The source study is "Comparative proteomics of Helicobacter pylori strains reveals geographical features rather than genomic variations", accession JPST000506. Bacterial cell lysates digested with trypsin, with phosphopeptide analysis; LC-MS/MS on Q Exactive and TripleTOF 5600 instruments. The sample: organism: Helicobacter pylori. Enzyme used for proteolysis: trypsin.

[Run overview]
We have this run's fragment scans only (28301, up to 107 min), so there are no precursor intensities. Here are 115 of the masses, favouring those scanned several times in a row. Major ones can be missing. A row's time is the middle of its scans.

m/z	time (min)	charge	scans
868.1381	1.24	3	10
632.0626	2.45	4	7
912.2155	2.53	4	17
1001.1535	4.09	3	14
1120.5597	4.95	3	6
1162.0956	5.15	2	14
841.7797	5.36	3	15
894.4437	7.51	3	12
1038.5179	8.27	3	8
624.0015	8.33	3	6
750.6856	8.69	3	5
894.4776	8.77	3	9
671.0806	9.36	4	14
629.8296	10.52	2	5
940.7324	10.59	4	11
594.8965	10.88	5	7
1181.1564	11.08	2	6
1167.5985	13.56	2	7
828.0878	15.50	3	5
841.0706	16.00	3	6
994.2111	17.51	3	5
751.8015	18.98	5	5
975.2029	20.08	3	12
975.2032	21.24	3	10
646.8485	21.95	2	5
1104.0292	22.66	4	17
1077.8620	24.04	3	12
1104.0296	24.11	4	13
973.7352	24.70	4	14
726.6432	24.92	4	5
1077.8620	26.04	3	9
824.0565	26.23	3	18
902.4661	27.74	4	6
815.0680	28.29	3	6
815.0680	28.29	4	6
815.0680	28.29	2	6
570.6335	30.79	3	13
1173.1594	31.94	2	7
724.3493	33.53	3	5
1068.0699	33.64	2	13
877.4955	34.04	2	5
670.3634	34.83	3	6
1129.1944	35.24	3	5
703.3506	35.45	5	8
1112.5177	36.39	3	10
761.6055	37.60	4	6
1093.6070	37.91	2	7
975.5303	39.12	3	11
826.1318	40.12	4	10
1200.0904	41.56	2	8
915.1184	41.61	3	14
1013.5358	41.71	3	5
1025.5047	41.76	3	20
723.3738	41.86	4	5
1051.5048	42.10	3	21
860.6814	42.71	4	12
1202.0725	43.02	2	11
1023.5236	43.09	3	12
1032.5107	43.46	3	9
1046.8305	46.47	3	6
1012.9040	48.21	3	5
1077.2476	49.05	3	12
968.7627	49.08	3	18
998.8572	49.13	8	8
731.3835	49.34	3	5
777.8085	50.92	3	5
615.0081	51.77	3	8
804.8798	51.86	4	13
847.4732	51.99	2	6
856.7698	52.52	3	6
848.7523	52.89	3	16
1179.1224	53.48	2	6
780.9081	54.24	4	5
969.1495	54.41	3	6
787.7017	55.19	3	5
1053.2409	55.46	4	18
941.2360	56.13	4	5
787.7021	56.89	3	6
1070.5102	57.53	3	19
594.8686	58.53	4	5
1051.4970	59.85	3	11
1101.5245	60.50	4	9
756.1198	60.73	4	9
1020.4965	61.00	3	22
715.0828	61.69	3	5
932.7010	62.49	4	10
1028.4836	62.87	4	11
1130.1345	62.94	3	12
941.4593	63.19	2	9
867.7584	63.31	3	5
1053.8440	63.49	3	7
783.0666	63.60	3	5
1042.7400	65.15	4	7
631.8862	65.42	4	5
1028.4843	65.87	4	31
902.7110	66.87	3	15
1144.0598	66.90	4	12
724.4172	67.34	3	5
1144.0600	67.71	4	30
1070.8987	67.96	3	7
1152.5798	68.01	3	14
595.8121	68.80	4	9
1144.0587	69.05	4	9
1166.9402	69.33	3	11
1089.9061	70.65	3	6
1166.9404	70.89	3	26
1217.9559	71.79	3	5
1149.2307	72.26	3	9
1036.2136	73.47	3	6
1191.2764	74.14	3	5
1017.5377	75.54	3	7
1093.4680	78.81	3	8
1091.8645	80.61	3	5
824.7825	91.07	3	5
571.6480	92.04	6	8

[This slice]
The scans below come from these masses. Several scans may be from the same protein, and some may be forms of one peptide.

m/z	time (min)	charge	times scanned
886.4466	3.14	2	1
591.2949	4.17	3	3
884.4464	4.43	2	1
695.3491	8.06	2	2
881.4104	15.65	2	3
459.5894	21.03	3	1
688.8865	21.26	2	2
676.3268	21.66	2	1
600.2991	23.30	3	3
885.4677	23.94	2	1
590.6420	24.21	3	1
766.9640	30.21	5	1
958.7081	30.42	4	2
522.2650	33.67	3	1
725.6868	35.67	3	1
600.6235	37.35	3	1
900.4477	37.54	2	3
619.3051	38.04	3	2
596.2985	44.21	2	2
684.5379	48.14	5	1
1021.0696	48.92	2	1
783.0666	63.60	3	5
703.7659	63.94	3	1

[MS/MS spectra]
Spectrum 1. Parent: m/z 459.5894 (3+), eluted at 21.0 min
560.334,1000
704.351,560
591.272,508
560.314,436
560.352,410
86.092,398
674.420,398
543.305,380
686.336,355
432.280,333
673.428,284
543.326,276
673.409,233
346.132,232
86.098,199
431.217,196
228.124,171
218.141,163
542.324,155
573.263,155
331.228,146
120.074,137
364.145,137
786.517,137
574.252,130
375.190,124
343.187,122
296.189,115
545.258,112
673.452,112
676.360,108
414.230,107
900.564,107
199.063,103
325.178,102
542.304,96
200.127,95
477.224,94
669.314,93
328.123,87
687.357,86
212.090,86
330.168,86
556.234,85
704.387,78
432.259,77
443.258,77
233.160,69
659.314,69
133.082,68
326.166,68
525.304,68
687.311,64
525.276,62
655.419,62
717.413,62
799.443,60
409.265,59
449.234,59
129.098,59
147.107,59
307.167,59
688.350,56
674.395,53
Peptide call: ESFLNIIQTIAK 0.99
Source protein: Agmatine deiminase (HGK51_00240, A0ABD7CA78)
Labelled peaks:
| m/z | ion |
|---|---|
| 331.23 | y3 |
| 432.28 | y4 |
| 560.33 | y5 |
| 673.43 | y6 |
| 786.52 | y7 |
| 900.56 | y8 |
| 364.15 | b3 |
| 477.22 | b4 |
| 591.27 | b5 |
| 704.35 | b6 |
| 542.32 | y5-H2O |
| 543.31 | y5-NH3 |
| 655.42 | y6-H2O |
| 346.13 | b3-H2O |
| 573.26 | b5-H2O |
| 574.25 | b5-NH3 |
| 686.34 | b6-H2O |
| 799.44 | b7-H2O |
| 449.23 | a4 |
| 676.36 | a6 |
| 414.23 | internal QTIA |
| 86.10 | imm L/I |

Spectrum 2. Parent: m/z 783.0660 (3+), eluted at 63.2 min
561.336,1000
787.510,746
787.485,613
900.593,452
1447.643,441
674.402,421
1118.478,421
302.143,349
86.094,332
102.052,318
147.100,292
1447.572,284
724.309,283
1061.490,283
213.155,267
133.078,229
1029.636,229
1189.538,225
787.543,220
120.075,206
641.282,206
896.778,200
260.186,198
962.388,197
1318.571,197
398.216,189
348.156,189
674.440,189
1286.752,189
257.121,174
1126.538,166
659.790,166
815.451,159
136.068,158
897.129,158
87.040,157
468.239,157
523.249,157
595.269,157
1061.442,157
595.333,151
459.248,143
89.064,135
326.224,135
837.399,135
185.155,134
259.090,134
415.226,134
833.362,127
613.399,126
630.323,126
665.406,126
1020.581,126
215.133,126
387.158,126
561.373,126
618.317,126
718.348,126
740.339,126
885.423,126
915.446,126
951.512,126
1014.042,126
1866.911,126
Peptide call: SSFC(cam)ITHEVGAEEILLGMLLK 0.99
Source protein: NADH dehydrogenase (B0X69_08510, A0A4Y4WQZ7)
Labelled peaks:
| m/z | ion |
|---|---|
| 561.34 | y5 |
| 674.44 | y6 |
| 787.51 | y7 |
| 900.59 | y8 |
| 1029.64 | y9 |
| 1286.75 | y12 |
| 833.36 | b7 |
| 962.39 | b8 |
| 1061.49 | b9 |
| 1118.48 | b10 |
| 1189.54 | b11 |
| 595.27 | b11 2+ |
| 1318.57 | b12 |
| 659.79 | b12 2+ |
| 1447.64 | b13 |
| 724.31 | b13 2+ |
| 837.40 | b15 2+ |
| 259.09 | internal EE |
| 86.09 | imm L/I |

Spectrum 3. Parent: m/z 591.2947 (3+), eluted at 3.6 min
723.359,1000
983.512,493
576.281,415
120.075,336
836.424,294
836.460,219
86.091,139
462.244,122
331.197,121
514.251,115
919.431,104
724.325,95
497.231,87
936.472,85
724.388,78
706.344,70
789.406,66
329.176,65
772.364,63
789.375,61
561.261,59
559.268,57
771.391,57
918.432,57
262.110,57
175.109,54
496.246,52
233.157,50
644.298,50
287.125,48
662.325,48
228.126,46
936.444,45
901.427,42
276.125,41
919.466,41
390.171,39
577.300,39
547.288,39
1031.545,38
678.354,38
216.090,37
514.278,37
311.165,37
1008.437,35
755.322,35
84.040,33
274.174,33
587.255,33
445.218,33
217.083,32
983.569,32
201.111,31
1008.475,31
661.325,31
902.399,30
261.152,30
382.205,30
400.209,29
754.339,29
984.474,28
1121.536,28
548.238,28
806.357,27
Peptide call: INTANFQFLFNMGVR 0.90
Source protein: a variant or close relative of Adhesin-binding fucosylated histo-blood group antigen (babB, Q7WV77)
Labelled peaks:
| m/z | ion |
|---|---|
| 462.24 | y4 |
| 576.28 | y5 |
| 723.36 | y6 |
| 836.46 | y7 |
| 983.51 | y8 |
| 329.18 | b3 |
| 400.21 | b4 |
| 514.25 | b5 |
| 661.33 | b6 |
| 789.38 | b7 |
| 936.44 | b8 |
| 445.22 | y4-NH3 |
| 559.27 | y5-NH3 |
| 706.34 | y6-NH3 |
| 311.17 | b3-H2O |
| 382.21 | b4-H2O |
| 496.25 | b5-H2O |
| 497.23 | b5-NH3 |
| 644.30 | b6-NH3 |
| 771.39 | b7-H2O |
| 772.36 | b7-NH3 |
| 918.43 | b8-H2O |
| 919.43 | b8-NH3 |
| 1031.55 | b9-H2O |
| 390.17 | internal NFQ |

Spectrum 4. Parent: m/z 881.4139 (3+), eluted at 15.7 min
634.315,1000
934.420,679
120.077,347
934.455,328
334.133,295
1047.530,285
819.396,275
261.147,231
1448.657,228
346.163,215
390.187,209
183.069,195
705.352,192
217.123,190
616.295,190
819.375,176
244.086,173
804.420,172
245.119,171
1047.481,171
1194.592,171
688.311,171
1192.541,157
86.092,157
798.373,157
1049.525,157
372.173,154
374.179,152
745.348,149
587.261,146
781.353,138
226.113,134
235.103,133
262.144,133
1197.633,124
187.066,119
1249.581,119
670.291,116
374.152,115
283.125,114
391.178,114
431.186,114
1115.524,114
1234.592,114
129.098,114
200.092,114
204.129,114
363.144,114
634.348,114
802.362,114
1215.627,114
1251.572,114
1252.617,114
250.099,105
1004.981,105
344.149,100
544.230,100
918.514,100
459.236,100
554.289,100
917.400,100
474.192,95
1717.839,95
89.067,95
Peptide call: AQN(deam)DDKLTIDFEGFIDNAPFEGGK 0.50; AQ(deam)NDDKLTIDFEGFIDNAPFEGGK 0.35
The doubt is over which residue is modified.
Source protein: Trigger factor (tig, P56420)
Labelled peaks, assuming the first:
| m/z | ion |
|---|---|
| 634.32 | y6 |
| 705.35 | y7 |
| 819.40 | y8 |
| 934.42 | y9 |
| 1047.53 | y10 |
| 1194.59 | y11 |
| 1049.53 | y19 2+ |
| 1115.52 | b10 |
| 1448.66 | b13 |
| 798.37 | b14 2+ |
| 802.36 | y8-NH3 |
| 917.40 | y9-NH3 |
| 1234.59 | y12-NH3 |

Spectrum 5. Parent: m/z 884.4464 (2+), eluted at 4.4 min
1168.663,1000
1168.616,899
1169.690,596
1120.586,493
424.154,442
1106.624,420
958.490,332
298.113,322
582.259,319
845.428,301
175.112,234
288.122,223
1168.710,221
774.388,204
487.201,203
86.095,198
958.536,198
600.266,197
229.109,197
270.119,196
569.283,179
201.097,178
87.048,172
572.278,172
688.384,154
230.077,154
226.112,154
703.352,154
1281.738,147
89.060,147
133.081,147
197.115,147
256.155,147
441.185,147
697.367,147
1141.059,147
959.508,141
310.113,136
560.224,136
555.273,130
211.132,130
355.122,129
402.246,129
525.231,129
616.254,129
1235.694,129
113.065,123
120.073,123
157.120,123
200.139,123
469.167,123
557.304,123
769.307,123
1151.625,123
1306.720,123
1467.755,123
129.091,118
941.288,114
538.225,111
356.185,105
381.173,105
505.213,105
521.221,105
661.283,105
Peptide call: EWGNIPIIAAGGIWDR 0.90
Source protein: 2-nitropropane dioxygenase (C2842_03950, A0A0B2E3F3)
Labelled peaks:
| m/z | ion |
|---|---|
| 703.35 | y6 |
| 774.39 | y7 |
| 845.43 | y8 |
| 1168.66 | y11 |
| 1281.74 | y12 |
| 487.20 | b4 |
| 600.27 | b5 |
| 572.28 | y4-NH3 |
| 1151.63 | y11-NH3 |
| 298.11 | b2-H2O |
| 582.26 | b5-H2O |
| 86.10 | imm L/I |

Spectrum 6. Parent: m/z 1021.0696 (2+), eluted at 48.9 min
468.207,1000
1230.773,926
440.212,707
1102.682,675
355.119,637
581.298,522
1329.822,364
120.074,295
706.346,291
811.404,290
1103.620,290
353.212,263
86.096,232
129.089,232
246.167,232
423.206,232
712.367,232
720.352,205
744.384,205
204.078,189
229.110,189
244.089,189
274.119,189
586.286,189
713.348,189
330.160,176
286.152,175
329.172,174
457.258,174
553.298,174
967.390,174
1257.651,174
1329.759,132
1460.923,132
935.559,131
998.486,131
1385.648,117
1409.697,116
Peptide call: (pyro)-QGADILMVKPALAYLDIVK 0.90
Source protein: Delta-aminolevulinic acid dehydratase (hemB, P56074)
Labelled peaks:
| m/z | ion |
|---|---|
| 1329.82 | y12 |
| 355.12 | b4 |
| 468.21 | b5 |
| 581.30 | b6 |
| 811.40 | b8 |
| 457.26 | y4-NH3 |
| 440.21 | a5 |
| 553.30 | a6 |
| 86.10 | imm L/I |

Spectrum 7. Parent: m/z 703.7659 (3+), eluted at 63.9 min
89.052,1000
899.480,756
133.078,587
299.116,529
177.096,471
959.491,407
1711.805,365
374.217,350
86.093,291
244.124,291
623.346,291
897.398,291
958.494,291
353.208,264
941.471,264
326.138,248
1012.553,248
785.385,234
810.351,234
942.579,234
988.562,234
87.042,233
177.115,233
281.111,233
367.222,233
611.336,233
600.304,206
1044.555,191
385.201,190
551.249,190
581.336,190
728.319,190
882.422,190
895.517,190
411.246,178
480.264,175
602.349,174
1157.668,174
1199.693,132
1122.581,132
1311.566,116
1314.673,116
Peptide call: not identified

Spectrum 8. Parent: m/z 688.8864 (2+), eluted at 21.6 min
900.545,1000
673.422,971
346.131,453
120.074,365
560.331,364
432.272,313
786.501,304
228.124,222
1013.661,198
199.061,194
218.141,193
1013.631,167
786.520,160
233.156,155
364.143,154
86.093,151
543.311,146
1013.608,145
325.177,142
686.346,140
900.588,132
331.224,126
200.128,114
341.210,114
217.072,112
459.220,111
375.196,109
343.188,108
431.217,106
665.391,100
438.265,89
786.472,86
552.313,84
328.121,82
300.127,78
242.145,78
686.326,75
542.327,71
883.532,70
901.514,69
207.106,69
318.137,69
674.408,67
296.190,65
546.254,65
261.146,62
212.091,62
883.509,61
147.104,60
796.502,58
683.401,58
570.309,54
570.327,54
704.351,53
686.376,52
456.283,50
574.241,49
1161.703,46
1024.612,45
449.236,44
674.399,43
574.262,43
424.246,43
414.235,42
The same neutral mass as scan 1, at another charge. Recurring here: that scan's b3, b6, y3, y4, y5, y6, y7 and y8.
Peptide call: ESFLNIIQTIAK 0.90
Source protein: Agmatine deiminase (HGK51_00240, A0ABD7CA78)
Labelled peaks:
| m/z | ion |
|---|---|
| 331.22 | y3 |
| 432.27 | y4 |
| 560.33 | y5 |
| 673.42 | y6 |
| 786.50 | y7 |
| 900.55 | y8 |
| 1013.63 | y9 |
| 364.14 | b3 |
| 704.35 | b6 |
| 542.33 | y5-H2O |
| 543.31 | y5-NH3 |
| 883.53 | y8-NH3 |
| 346.13 | b3-H2O |
| 459.22 | b4-H2O |
| 574.24 | b5-NH3 |
| 686.35 | b6-H2O |
| 86.09 | imm L/I |

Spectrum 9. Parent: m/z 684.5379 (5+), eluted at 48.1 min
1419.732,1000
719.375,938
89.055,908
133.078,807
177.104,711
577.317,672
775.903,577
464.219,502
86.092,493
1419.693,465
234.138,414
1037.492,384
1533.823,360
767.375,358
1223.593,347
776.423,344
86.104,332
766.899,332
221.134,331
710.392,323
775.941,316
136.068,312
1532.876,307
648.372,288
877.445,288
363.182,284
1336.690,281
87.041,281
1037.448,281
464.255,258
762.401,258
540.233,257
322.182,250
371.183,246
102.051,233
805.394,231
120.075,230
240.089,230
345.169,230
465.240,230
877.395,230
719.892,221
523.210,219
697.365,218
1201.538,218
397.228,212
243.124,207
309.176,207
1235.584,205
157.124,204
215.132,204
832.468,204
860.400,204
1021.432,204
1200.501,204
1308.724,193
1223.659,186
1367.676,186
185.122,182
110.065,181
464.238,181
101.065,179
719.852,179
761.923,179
Peptide call: LAHSGQGSLRDTITLLEQAINYC(cam)DNAITESK 0.60; LAHSGQGSLRDTLTLLEQAINYC(cam)DNAITESK 0.30
I/L variants: identical fragment masses.
Source protein: DNA polymerase III subunit gamma/tau (dnaX, A0AB36S1S1)
Labelled peaks, assuming the first:
| m/z | ion |
|---|---|
| 363.18 | y3 |
| 464.24 | y4 |
| 577.32 | y5 |
| 762.40 | y7 |
| 1037.45 | y9 |
| 1200.50 | y10 |
| 322.18 | b3 |
| 1223.59 | b12 |
| 1336.69 | b13 |
| 719.38 | b14 2+ |
| 775.90 | b15 2+ |
| 832.47 | b16 2+ |
| 345.17 | y3-H2O |
| 860.40 | y8-NH3 |
| 1419.73 | b14-H2O |
| 1533.82 | b15-NH3 |
| 766.90 | b15-H2O 2+ |

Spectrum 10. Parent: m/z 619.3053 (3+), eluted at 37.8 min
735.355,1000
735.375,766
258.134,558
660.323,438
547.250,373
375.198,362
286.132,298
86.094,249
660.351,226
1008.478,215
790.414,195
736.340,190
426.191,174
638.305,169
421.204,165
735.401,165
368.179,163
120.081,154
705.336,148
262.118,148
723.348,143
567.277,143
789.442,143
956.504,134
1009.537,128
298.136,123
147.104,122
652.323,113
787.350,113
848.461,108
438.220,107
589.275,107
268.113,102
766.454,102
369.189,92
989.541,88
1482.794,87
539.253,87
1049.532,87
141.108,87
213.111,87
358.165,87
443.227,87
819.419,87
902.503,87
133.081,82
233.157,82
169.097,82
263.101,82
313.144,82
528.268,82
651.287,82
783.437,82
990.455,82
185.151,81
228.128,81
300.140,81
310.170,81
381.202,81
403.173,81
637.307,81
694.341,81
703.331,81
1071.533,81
Peptide call: (cam)-DIFNLFNSIPAEQYK 0.75
Source protein: Sialic acid-binding adhesin (sabA, A5LGD5), if the peptide is right
Labelled peaks:
| m/z | ion |
|---|---|
| 567.28 | y4 |
| 638.31 | y5 |
| 735.38 | y6 |
| 848.46 | y7 |
| 1049.53 | y9 |
| 547.25 | b4 |
| 660.32 | b5 |
| 1008.48 | b8 |
| 421.20 | y3-NH3 |
| 990.46 | b8-H2O |
| 86.09 | imm L/I |
| 120.08 | imm F |

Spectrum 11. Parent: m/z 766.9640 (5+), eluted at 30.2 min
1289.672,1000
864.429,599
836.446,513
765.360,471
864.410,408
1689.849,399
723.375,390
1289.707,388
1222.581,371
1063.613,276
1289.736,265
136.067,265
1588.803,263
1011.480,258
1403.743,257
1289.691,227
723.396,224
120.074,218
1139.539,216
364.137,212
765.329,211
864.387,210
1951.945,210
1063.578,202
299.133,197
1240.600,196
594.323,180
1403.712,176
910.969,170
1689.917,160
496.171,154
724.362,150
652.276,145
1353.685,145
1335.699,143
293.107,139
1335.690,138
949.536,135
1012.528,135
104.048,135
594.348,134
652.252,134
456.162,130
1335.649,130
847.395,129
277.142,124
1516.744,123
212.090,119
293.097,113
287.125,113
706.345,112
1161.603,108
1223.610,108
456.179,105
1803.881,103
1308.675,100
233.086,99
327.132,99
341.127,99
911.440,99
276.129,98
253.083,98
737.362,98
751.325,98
Peptide call: IGVHDNEVFQTLYYEAMMTGQNPENLIEQYRK 0.99
Source protein: Trigger factor (tig, P56420)
Labelled peaks:
| m/z | ion |
|---|---|
| 723.38 | y5 |
| 836.45 | y6 |
| 949.54 | y7 |
| 1063.58 | y8 |
| 1289.69 | y10 |
| 1403.74 | y11 |
| 1588.80 | y13 |
| 1689.85 | y14 |
| 910.97 | y15 2+ |
| 1951.95 | y16 |
| 864.41 | y21 3+ |
| 765.36 | b7 |
| 864.43 | b8 |
| 1011.48 | b9 |
| 1139.54 | b10 |
| 1240.60 | b11 |
| 1353.69 | b12 |
| 1516.74 | b13 |
| 706.35 | y5-NH3 |
| 1803.88 | y15-NH3 |
| 847.40 | b8-NH3 |
| 1222.58 | b11-H2O |
| 1335.69 | b12-H2O |
| 737.36 | a7 |
| 327.13 | internal YY |
| 364.14 | internal MMT |
| 456.18 | internal YYE |

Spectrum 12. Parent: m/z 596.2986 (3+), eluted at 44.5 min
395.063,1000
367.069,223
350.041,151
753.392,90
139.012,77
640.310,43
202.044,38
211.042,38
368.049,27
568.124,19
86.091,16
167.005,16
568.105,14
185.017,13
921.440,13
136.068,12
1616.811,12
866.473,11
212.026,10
Peptide call: GILN(deam)GTSNYILSQMFK 0.75; GILNGTSN(deam)YILSQMFK 0.15
The doubt is over which residue is modified.
Source protein: Homoserine dehydrogenase (hom, Q9ZL20)
Labelled peaks, assuming the first:
| m/z | ion |
|---|---|
| 640.31 | y5 |
| 753.39 | y6 |
| 866.47 | y7 |
| 1616.81 | y14 |
| 921.44 | b9 |

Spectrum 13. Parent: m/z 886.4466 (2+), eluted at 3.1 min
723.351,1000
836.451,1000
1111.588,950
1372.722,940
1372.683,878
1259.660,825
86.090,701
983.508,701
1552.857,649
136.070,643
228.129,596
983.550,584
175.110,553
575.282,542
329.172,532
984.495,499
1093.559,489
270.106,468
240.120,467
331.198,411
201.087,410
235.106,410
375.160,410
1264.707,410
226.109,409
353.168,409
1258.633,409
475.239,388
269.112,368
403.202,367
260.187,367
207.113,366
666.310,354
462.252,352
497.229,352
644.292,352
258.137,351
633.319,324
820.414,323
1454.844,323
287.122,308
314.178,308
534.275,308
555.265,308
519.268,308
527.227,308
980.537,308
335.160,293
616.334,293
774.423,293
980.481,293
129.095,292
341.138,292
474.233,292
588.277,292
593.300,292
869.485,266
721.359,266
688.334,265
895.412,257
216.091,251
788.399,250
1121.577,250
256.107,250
The same neutral mass as scan 3, at another charge. Recurring here: scan 3's y4, y6, y7 and y8.
Peptide call: INTANFQFLFNMGVR 0.99
Source protein: a variant or close relative of Adhesin-binding fucosylated histo-blood group antigen (babB, Q7WV77)
Labelled peaks:
| m/z | ion |
|---|---|
| 462.25 | y4 |
| 723.35 | y6 |
| 836.45 | y7 |
| 983.51 | y8 |
| 1111.59 | y9 |
| 1258.63 | y10 |
| 1372.68 | y11 |
| 314.18 | y3-NH3 |
| 497.23 | b5-NH3 |
| 644.29 | b6-NH3 |

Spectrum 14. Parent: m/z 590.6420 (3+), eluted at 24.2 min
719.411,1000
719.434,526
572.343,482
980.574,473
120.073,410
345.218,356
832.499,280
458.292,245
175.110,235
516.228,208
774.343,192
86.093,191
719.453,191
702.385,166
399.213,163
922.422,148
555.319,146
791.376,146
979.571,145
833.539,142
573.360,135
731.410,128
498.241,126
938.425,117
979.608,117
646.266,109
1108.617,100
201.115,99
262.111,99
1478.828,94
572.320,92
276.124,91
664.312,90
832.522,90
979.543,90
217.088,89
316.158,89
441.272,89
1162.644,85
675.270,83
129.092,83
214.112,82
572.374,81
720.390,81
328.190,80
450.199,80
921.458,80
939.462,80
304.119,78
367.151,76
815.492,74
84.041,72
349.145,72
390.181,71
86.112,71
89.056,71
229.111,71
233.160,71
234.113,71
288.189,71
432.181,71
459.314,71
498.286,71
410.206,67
Peptide call: VNTSNFQFLFNLGLR 0.90
Source protein: Sialic acid-binding adhesin (sabA, A5LGD5)
Labelled peaks:
| m/z | ion |
|---|---|
| 345.22 | y3 |
| 572.34 | y5 |
| 719.41 | y6 |
| 832.50 | y7 |
| 979.57 | y8 |
| 516.23 | b5 |
| 791.38 | b7 |
| 938.43 | b8 |
| 328.19 | y3-NH3 |
| 441.27 | y4-NH3 |
| 555.32 | y5-NH3 |
| 702.39 | y6-NH3 |
| 815.49 | y7-NH3 |
| 646.27 | b6-NH3 |
| 774.34 | b7-NH3 |
| 349.15 | internal SNF |
| 86.09 | imm L/I |

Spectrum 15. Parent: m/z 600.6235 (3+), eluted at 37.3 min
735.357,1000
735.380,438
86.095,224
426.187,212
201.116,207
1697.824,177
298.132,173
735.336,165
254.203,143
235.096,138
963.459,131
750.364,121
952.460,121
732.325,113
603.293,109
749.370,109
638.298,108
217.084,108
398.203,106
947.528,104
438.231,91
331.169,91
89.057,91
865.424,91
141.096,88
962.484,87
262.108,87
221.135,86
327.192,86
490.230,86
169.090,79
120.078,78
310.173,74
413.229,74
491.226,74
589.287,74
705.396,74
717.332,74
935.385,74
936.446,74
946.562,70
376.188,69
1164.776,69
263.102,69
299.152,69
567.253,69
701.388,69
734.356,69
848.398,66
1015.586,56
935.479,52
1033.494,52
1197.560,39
Peptide call: DIFNLFN(deam)SIPAEQYK 0.75; DIFNLFNSIPAEQYK via the M+1 peak 0.15; DIFN(deam)LFNSIPAEQYK 0.05
Source protein: Sialic acid-binding adhesin (sabA, A5LGD5)
Labelled peaks, assuming the first:
| m/z | ion |
|---|---|
| 310.17 | y2 |
| 438.23 | y3 |
| 735.36 | y6 |
| 935.48 | y8 |
| 1197.56 | y10 |
| 376.19 | b3 |
| 490.23 | b4 |
| 865.42 | b7 |
| 952.46 | b8 |
| 1033.49 | y9-NH3 |
| 848.40 | b7-NH3 |
| 86.10 | imm L/I |

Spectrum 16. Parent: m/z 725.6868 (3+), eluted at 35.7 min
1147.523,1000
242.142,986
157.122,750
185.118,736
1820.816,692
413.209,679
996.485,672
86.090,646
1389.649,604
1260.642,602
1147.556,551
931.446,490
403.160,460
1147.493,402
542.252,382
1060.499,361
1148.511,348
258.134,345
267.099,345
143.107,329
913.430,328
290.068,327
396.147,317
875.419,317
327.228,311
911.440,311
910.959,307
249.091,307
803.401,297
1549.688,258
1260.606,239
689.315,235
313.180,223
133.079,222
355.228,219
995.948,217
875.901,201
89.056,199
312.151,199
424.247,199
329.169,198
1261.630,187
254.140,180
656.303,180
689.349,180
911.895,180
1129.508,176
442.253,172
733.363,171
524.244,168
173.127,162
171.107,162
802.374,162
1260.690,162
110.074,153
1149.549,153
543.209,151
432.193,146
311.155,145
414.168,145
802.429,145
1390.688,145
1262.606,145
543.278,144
Peptide call: ALGIASIC(cam)ELSEEIFEHEK 0.50; ALGIASLC(cam)ELSEEIFEHEK 0.50
I/L variants: identical fragment masses.
Source protein: NADH dehydrogenase (B0X69_08510, A0A4Y4WQZ7)
Labelled peaks, assuming the first:
| m/z | ion |
|---|---|
| 413.21 | y3 |
| 542.25 | y4 |
| 689.32 | y5 |
| 931.45 | y7 |
| 1060.50 | y8 |
| 1147.52 | y9 |
| 1260.61 | y10 |
| 1389.65 | y11 |
| 1549.69 | y12 |
| 875.42 | y14 2+ |
| 1820.82 | y15 |
| 355.23 | b4 |
| 524.24 | y4-H2O |
| 913.43 | y7-H2O |
| 1129.51 | y9-H2O |
| 396.15 | internal EHE |
| 403.16 | internal IC(cam)E |
| 432.19 | internal ASIC(cam) |
| 110.07 | imm H |

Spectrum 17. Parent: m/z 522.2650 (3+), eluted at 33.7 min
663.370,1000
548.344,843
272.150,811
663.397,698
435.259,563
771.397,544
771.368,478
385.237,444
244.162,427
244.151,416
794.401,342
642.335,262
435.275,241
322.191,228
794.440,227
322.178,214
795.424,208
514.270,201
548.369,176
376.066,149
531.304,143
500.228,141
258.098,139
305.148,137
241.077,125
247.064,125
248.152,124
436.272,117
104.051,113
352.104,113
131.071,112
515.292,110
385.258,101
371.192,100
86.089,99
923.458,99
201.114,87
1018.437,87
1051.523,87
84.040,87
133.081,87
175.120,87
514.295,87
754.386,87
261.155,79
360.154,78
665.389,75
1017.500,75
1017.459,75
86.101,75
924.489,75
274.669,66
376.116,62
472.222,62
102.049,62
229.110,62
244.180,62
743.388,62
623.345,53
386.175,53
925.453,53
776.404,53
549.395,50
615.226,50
Peptide call: (cam)-TIIEQEMDLLFR 0.50; TIIE(cam)QEMDLLFR 0.15
The doubt is over which residue is modified.
Source protein: Trigger factor (tig, P56420), if the peptide is right
Labelled peaks, assuming the first:
| m/z | ion |
|---|---|
| 175.12 | y1 |
| 322.19 | y2 |
| 435.28 | y3 |
| 663.37 | y5 |
| 923.46 | y7 |
| 1051.52 | y8 |
| 385.24 | b3 |
| 514.30 | b4 |
| 642.34 | b5 |
| 771.40 | b6 |
| 1017.46 | b8 |
| 776.40 | y6-H2O |
| 244.16 | a2 |
| 371.19 | internal IEQ |
| 376.12 | internal EMD |
| 104.05 | imm M |

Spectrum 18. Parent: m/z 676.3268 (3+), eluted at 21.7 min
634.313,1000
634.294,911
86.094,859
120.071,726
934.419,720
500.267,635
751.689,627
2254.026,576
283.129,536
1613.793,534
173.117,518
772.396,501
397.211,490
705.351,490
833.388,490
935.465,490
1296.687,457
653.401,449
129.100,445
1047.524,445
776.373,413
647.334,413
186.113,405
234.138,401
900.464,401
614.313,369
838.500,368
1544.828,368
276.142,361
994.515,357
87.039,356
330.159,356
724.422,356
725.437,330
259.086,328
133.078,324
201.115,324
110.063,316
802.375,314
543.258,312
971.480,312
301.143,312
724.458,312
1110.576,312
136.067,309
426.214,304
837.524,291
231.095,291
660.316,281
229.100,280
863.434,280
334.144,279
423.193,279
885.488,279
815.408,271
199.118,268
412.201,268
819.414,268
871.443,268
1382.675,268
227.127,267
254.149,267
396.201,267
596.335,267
Peptide call: (cam)-LTIDFEGFIDNAPFEGGK 0.75
Source protein: Trigger factor (tig, P56420), if the peptide is right
Labelled peaks:
| m/z | ion |
|---|---|
| 634.31 | y6 |
| 705.35 | y7 |
| 934.42 | y9 |
| 500.27 | b4 |
| 647.33 | b5 |
| 776.37 | b6 |
| 833.39 | b7 |
| 129.10 | y1-H2O |
| 802.38 | y8-NH3 |
| 254.15 | b2-H2O |
| 86.09 | imm L/I |

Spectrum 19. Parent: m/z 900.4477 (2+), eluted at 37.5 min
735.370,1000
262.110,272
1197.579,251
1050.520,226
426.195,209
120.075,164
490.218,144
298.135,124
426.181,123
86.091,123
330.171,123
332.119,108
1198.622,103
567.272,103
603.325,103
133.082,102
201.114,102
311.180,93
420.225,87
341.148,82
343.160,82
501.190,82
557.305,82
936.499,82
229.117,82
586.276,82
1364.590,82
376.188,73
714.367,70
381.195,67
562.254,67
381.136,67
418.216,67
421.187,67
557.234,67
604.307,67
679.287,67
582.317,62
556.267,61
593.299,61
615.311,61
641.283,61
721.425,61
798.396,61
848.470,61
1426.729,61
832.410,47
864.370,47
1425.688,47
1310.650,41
Peptide call: DIFNLFN(deam)SIPAEQYK 0.95
Source protein: Sialic acid-binding adhesin (sabA, A5LGD5)
Labelled peaks:
| m/z | ion |
|---|---|
| 567.27 | y4 |
| 735.37 | y6 |
| 1050.52 | y9 |
| 1197.58 | y10 |
| 1310.65 | y11 |
| 229.12 | b2 |
| 376.19 | b3 |
| 603.33 | b5 |
| 420.23 | y3-H2O |
| 586.28 | b5-NH3 |

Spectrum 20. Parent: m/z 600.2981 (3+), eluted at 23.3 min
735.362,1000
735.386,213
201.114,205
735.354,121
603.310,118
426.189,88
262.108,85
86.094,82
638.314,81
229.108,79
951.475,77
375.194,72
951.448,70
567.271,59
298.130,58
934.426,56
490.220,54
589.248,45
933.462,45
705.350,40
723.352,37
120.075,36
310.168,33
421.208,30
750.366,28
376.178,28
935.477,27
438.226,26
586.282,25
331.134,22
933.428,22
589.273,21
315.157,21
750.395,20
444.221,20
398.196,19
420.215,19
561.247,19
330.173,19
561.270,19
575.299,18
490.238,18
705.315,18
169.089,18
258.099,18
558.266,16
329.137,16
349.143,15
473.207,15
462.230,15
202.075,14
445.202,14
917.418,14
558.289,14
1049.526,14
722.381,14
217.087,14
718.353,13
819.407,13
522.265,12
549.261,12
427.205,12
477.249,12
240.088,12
Compared with scan 19, the neutral mass is about 1.01 Da lighter. Recurring here: that scan's b3, y4 and y6. Moved by the same mass: that scan's y9 to 1049.53.
Peptide call: DIFNLFNSIPAEQYK 0.99
Source protein: Sialic acid-binding adhesin (sabA, A5LGD5)
Labelled peaks:
| m/z | ion |
|---|---|
| 310.17 | y2 |
| 438.23 | y3 |
| 567.27 | y4 |
| 638.31 | y5 |
| 735.36 | y6 |
| 935.48 | y8 |
| 1049.53 | y9 |
| 376.18 | b3 |
| 490.24 | b4 |
| 603.31 | b5 |
| 750.40 | b6 |
| 951.45 | b8 |
| 421.21 | y3-NH3 |
| 549.26 | y4-H2O |
| 718.35 | y6-NH3 |
| 473.21 | b4-NH3 |
| 586.28 | b5-NH3 |
| 933.46 | b8-H2O |
| 934.43 | b8-NH3 |
| 462.23 | a4 |
| 722.38 | a6 |
| 522.27 | internal FNLF |
| 86.09 | imm L/I |

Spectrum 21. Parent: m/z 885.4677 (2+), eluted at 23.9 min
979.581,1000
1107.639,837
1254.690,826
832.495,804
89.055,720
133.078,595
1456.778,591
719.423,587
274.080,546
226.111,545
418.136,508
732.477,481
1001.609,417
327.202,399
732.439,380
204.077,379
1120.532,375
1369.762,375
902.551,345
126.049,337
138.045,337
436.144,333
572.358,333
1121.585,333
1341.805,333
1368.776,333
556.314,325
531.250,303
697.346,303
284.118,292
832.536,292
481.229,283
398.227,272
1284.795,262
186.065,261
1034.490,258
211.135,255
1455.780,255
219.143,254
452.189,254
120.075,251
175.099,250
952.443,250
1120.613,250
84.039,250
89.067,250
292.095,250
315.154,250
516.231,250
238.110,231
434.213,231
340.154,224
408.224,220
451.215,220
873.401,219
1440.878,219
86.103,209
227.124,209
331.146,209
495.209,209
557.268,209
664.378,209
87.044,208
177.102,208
The same neutral mass as scan 14, at another charge and at about the same time. Shared peaks include scan 14's y6, y7 and y8.
Peptide call: VNTSNFQFLFNLGLR 0.99
Source protein: Sialic acid-binding adhesin (sabA, A5LGD5)
Labelled peaks:
| m/z | ion |
|---|---|
| 572.36 | y5 |
| 719.42 | y6 |
| 832.50 | y7 |
| 979.58 | y8 |
| 1107.64 | y9 |
| 1254.69 | y10 |
| 1455.78 | y12 |
| 1034.49 | b9-NH3 |

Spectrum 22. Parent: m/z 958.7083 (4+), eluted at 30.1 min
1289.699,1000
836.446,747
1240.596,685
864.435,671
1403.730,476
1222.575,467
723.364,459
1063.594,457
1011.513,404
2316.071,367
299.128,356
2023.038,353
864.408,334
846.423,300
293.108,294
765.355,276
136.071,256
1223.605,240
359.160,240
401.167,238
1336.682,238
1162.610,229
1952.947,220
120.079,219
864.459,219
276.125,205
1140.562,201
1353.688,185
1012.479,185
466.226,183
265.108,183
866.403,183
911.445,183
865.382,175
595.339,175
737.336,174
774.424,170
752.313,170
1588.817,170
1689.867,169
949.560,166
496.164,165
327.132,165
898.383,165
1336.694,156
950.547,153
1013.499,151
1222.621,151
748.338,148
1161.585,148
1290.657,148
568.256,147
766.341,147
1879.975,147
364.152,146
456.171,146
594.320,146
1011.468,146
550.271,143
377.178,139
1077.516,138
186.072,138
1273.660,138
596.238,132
Peptide call: IGVHDNEVFQTLYYEAMMTGQNPENLIEQYRK via the M+1 peak 0.35; IGVHDNEVFQTLYYEAMMTGQ(deam)NPENLIEQYRK 0.05
Either deamidation, or the instrument picked a heavier isotope.
Source protein: Trigger factor (tig, P56420), if the peptide is right
Labelled peaks, assuming the first:
| m/z | ion |
|---|---|
| 949.56 | y7 |
| 1063.59 | y8 |
| 1289.70 | y10 |
| 1403.73 | y11 |
| 1588.82 | y13 |
| 1689.87 | y14 |
| 765.36 | b7 |
| 864.41 | b8 |
| 1240.60 | b11 |
| 1353.69 | b12 |
| 748.34 | b7-NH3 |
| 846.42 | b8-H2O |
| 1222.58 | b11-H2O |
| 364.15 | internal YEA |
| 120.08 | imm F |

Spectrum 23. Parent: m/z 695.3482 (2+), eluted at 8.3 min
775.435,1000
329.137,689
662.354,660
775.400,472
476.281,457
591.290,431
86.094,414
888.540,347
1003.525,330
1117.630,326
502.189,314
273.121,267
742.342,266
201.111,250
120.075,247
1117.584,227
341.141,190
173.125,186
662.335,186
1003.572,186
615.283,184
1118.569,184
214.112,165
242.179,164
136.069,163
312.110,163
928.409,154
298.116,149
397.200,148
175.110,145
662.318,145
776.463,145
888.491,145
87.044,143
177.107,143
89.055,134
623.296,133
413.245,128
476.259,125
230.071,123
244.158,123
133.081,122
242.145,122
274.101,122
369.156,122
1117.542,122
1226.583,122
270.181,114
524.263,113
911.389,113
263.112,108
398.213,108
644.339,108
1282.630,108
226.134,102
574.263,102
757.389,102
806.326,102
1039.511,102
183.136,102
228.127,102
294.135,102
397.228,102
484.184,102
Peptide call: (ac)-MVNDIIADSLTR 0.99
Source protein: Small ribosomal subunit protein uS8 (rpsH, P66621)
Labelled peaks:
| m/z | ion |
|---|---|
| 476.28 | y4 |
| 662.35 | y6 |
| 775.44 | y7 |
| 1003.53 | y9 |
| 1117.58 | y10 |
| 502.19 | b4 |
| 615.28 | b5 |
| 644.34 | y6-H2O |
| 369.16 | b3-H2O |
| 484.18 | b4-H2O |
| 274.10 | internal ADS |
| 86.09 | imm L/I |

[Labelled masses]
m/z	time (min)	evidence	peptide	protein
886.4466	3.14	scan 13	INTANFQFLFNMGVR	a variant or close relative of babB
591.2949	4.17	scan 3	INTANFQFLFNMGVR	a variant or close relative of babB
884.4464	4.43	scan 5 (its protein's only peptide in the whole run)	EWGNIPIIAAGGIWDR	2-nitropropane dioxygenase (A0A0B2E3F3) (rests on one peptide)
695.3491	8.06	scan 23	(ac)-MVNDIIADSLTR	rpsH
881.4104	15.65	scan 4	AQN(deam)DDKLTIDFEGFIDNAPFEGGK (site uncertain)	tig
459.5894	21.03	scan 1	ESFLNIIQTIAK	Agmatine deiminase (A0ABD7CA78)
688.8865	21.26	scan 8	ESFLNIIQTIAK	Agmatine deiminase (A0ABD7CA78)
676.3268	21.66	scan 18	(cam)-LTIDFEGFIDNAPFEGGK (uncertain)	tig, if the peptide is right
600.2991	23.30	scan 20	DIFNLFNSIPAEQYK	sabA
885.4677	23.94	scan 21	VNTSNFQFLFNLGLR	sabA
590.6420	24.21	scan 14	VNTSNFQFLFNLGLR	sabA
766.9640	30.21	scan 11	IGVHDNEVFQTLYYEAMMTGQNPENLIEQYRK	tig
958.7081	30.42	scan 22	IGVHDNEVFQTLYYEAMMTGQNPENLIEQYRK via the M+1 peak (only a guess)	tig, if the peptide is right
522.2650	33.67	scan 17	(cam)-TIIEQEMDLLFR (only a guess)	tig, if the peptide is right
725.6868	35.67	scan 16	ALGIASIC(cam)ELSEEIFEHEK (I or L uncertain)	NADH dehydrogenase (A0A4Y4WQZ7)
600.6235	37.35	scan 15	DIFNLFN(deam)SIPAEQYK (modification uncertain)	sabA
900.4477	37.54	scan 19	DIFNLFN(deam)SIPAEQYK	sabA
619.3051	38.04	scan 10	(cam)-DIFNLFNSIPAEQYK (uncertain)	sabA, if the peptide is right
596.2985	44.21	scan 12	GILN(deam)GTSNYILSQMFK (site uncertain)	hom
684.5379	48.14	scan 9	LAHSGQGSLRDTITLLEQAINYC(cam)DNAITESK (I or L uncertain)	dnaX
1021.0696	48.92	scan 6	(pyro)-QGADILMVKPALAYLDIVK	hemB
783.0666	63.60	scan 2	SSFC(cam)ITHEVGAEEILLGMLLK	NADH dehydrogenase (A0A4Y4WQZ7)
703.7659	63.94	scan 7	unknown	-

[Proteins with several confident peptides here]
- Scans 2 and 16: 2 peptides of NADH dehydrogenase (B0X69_08510, A0A4Y4WQZ7). These scans cover residues 412-432 and 597-615 of its 854 residues.
- Scans 4 and 11: 2 peptides of Trigger factor (tig, P56420). These scans cover residues 162-185 and 374-405 of its 451 residues. Scans 17, 18 and 22 may belong here too.
- Scans 14, 15, 19, 20 and 21: 2 peptides of Sialic acid-binding adhesin (sabA, A5LGD5). These scans cover residues 316-330 and 579-593 of its 649 residues. Scan 10 may belong here too.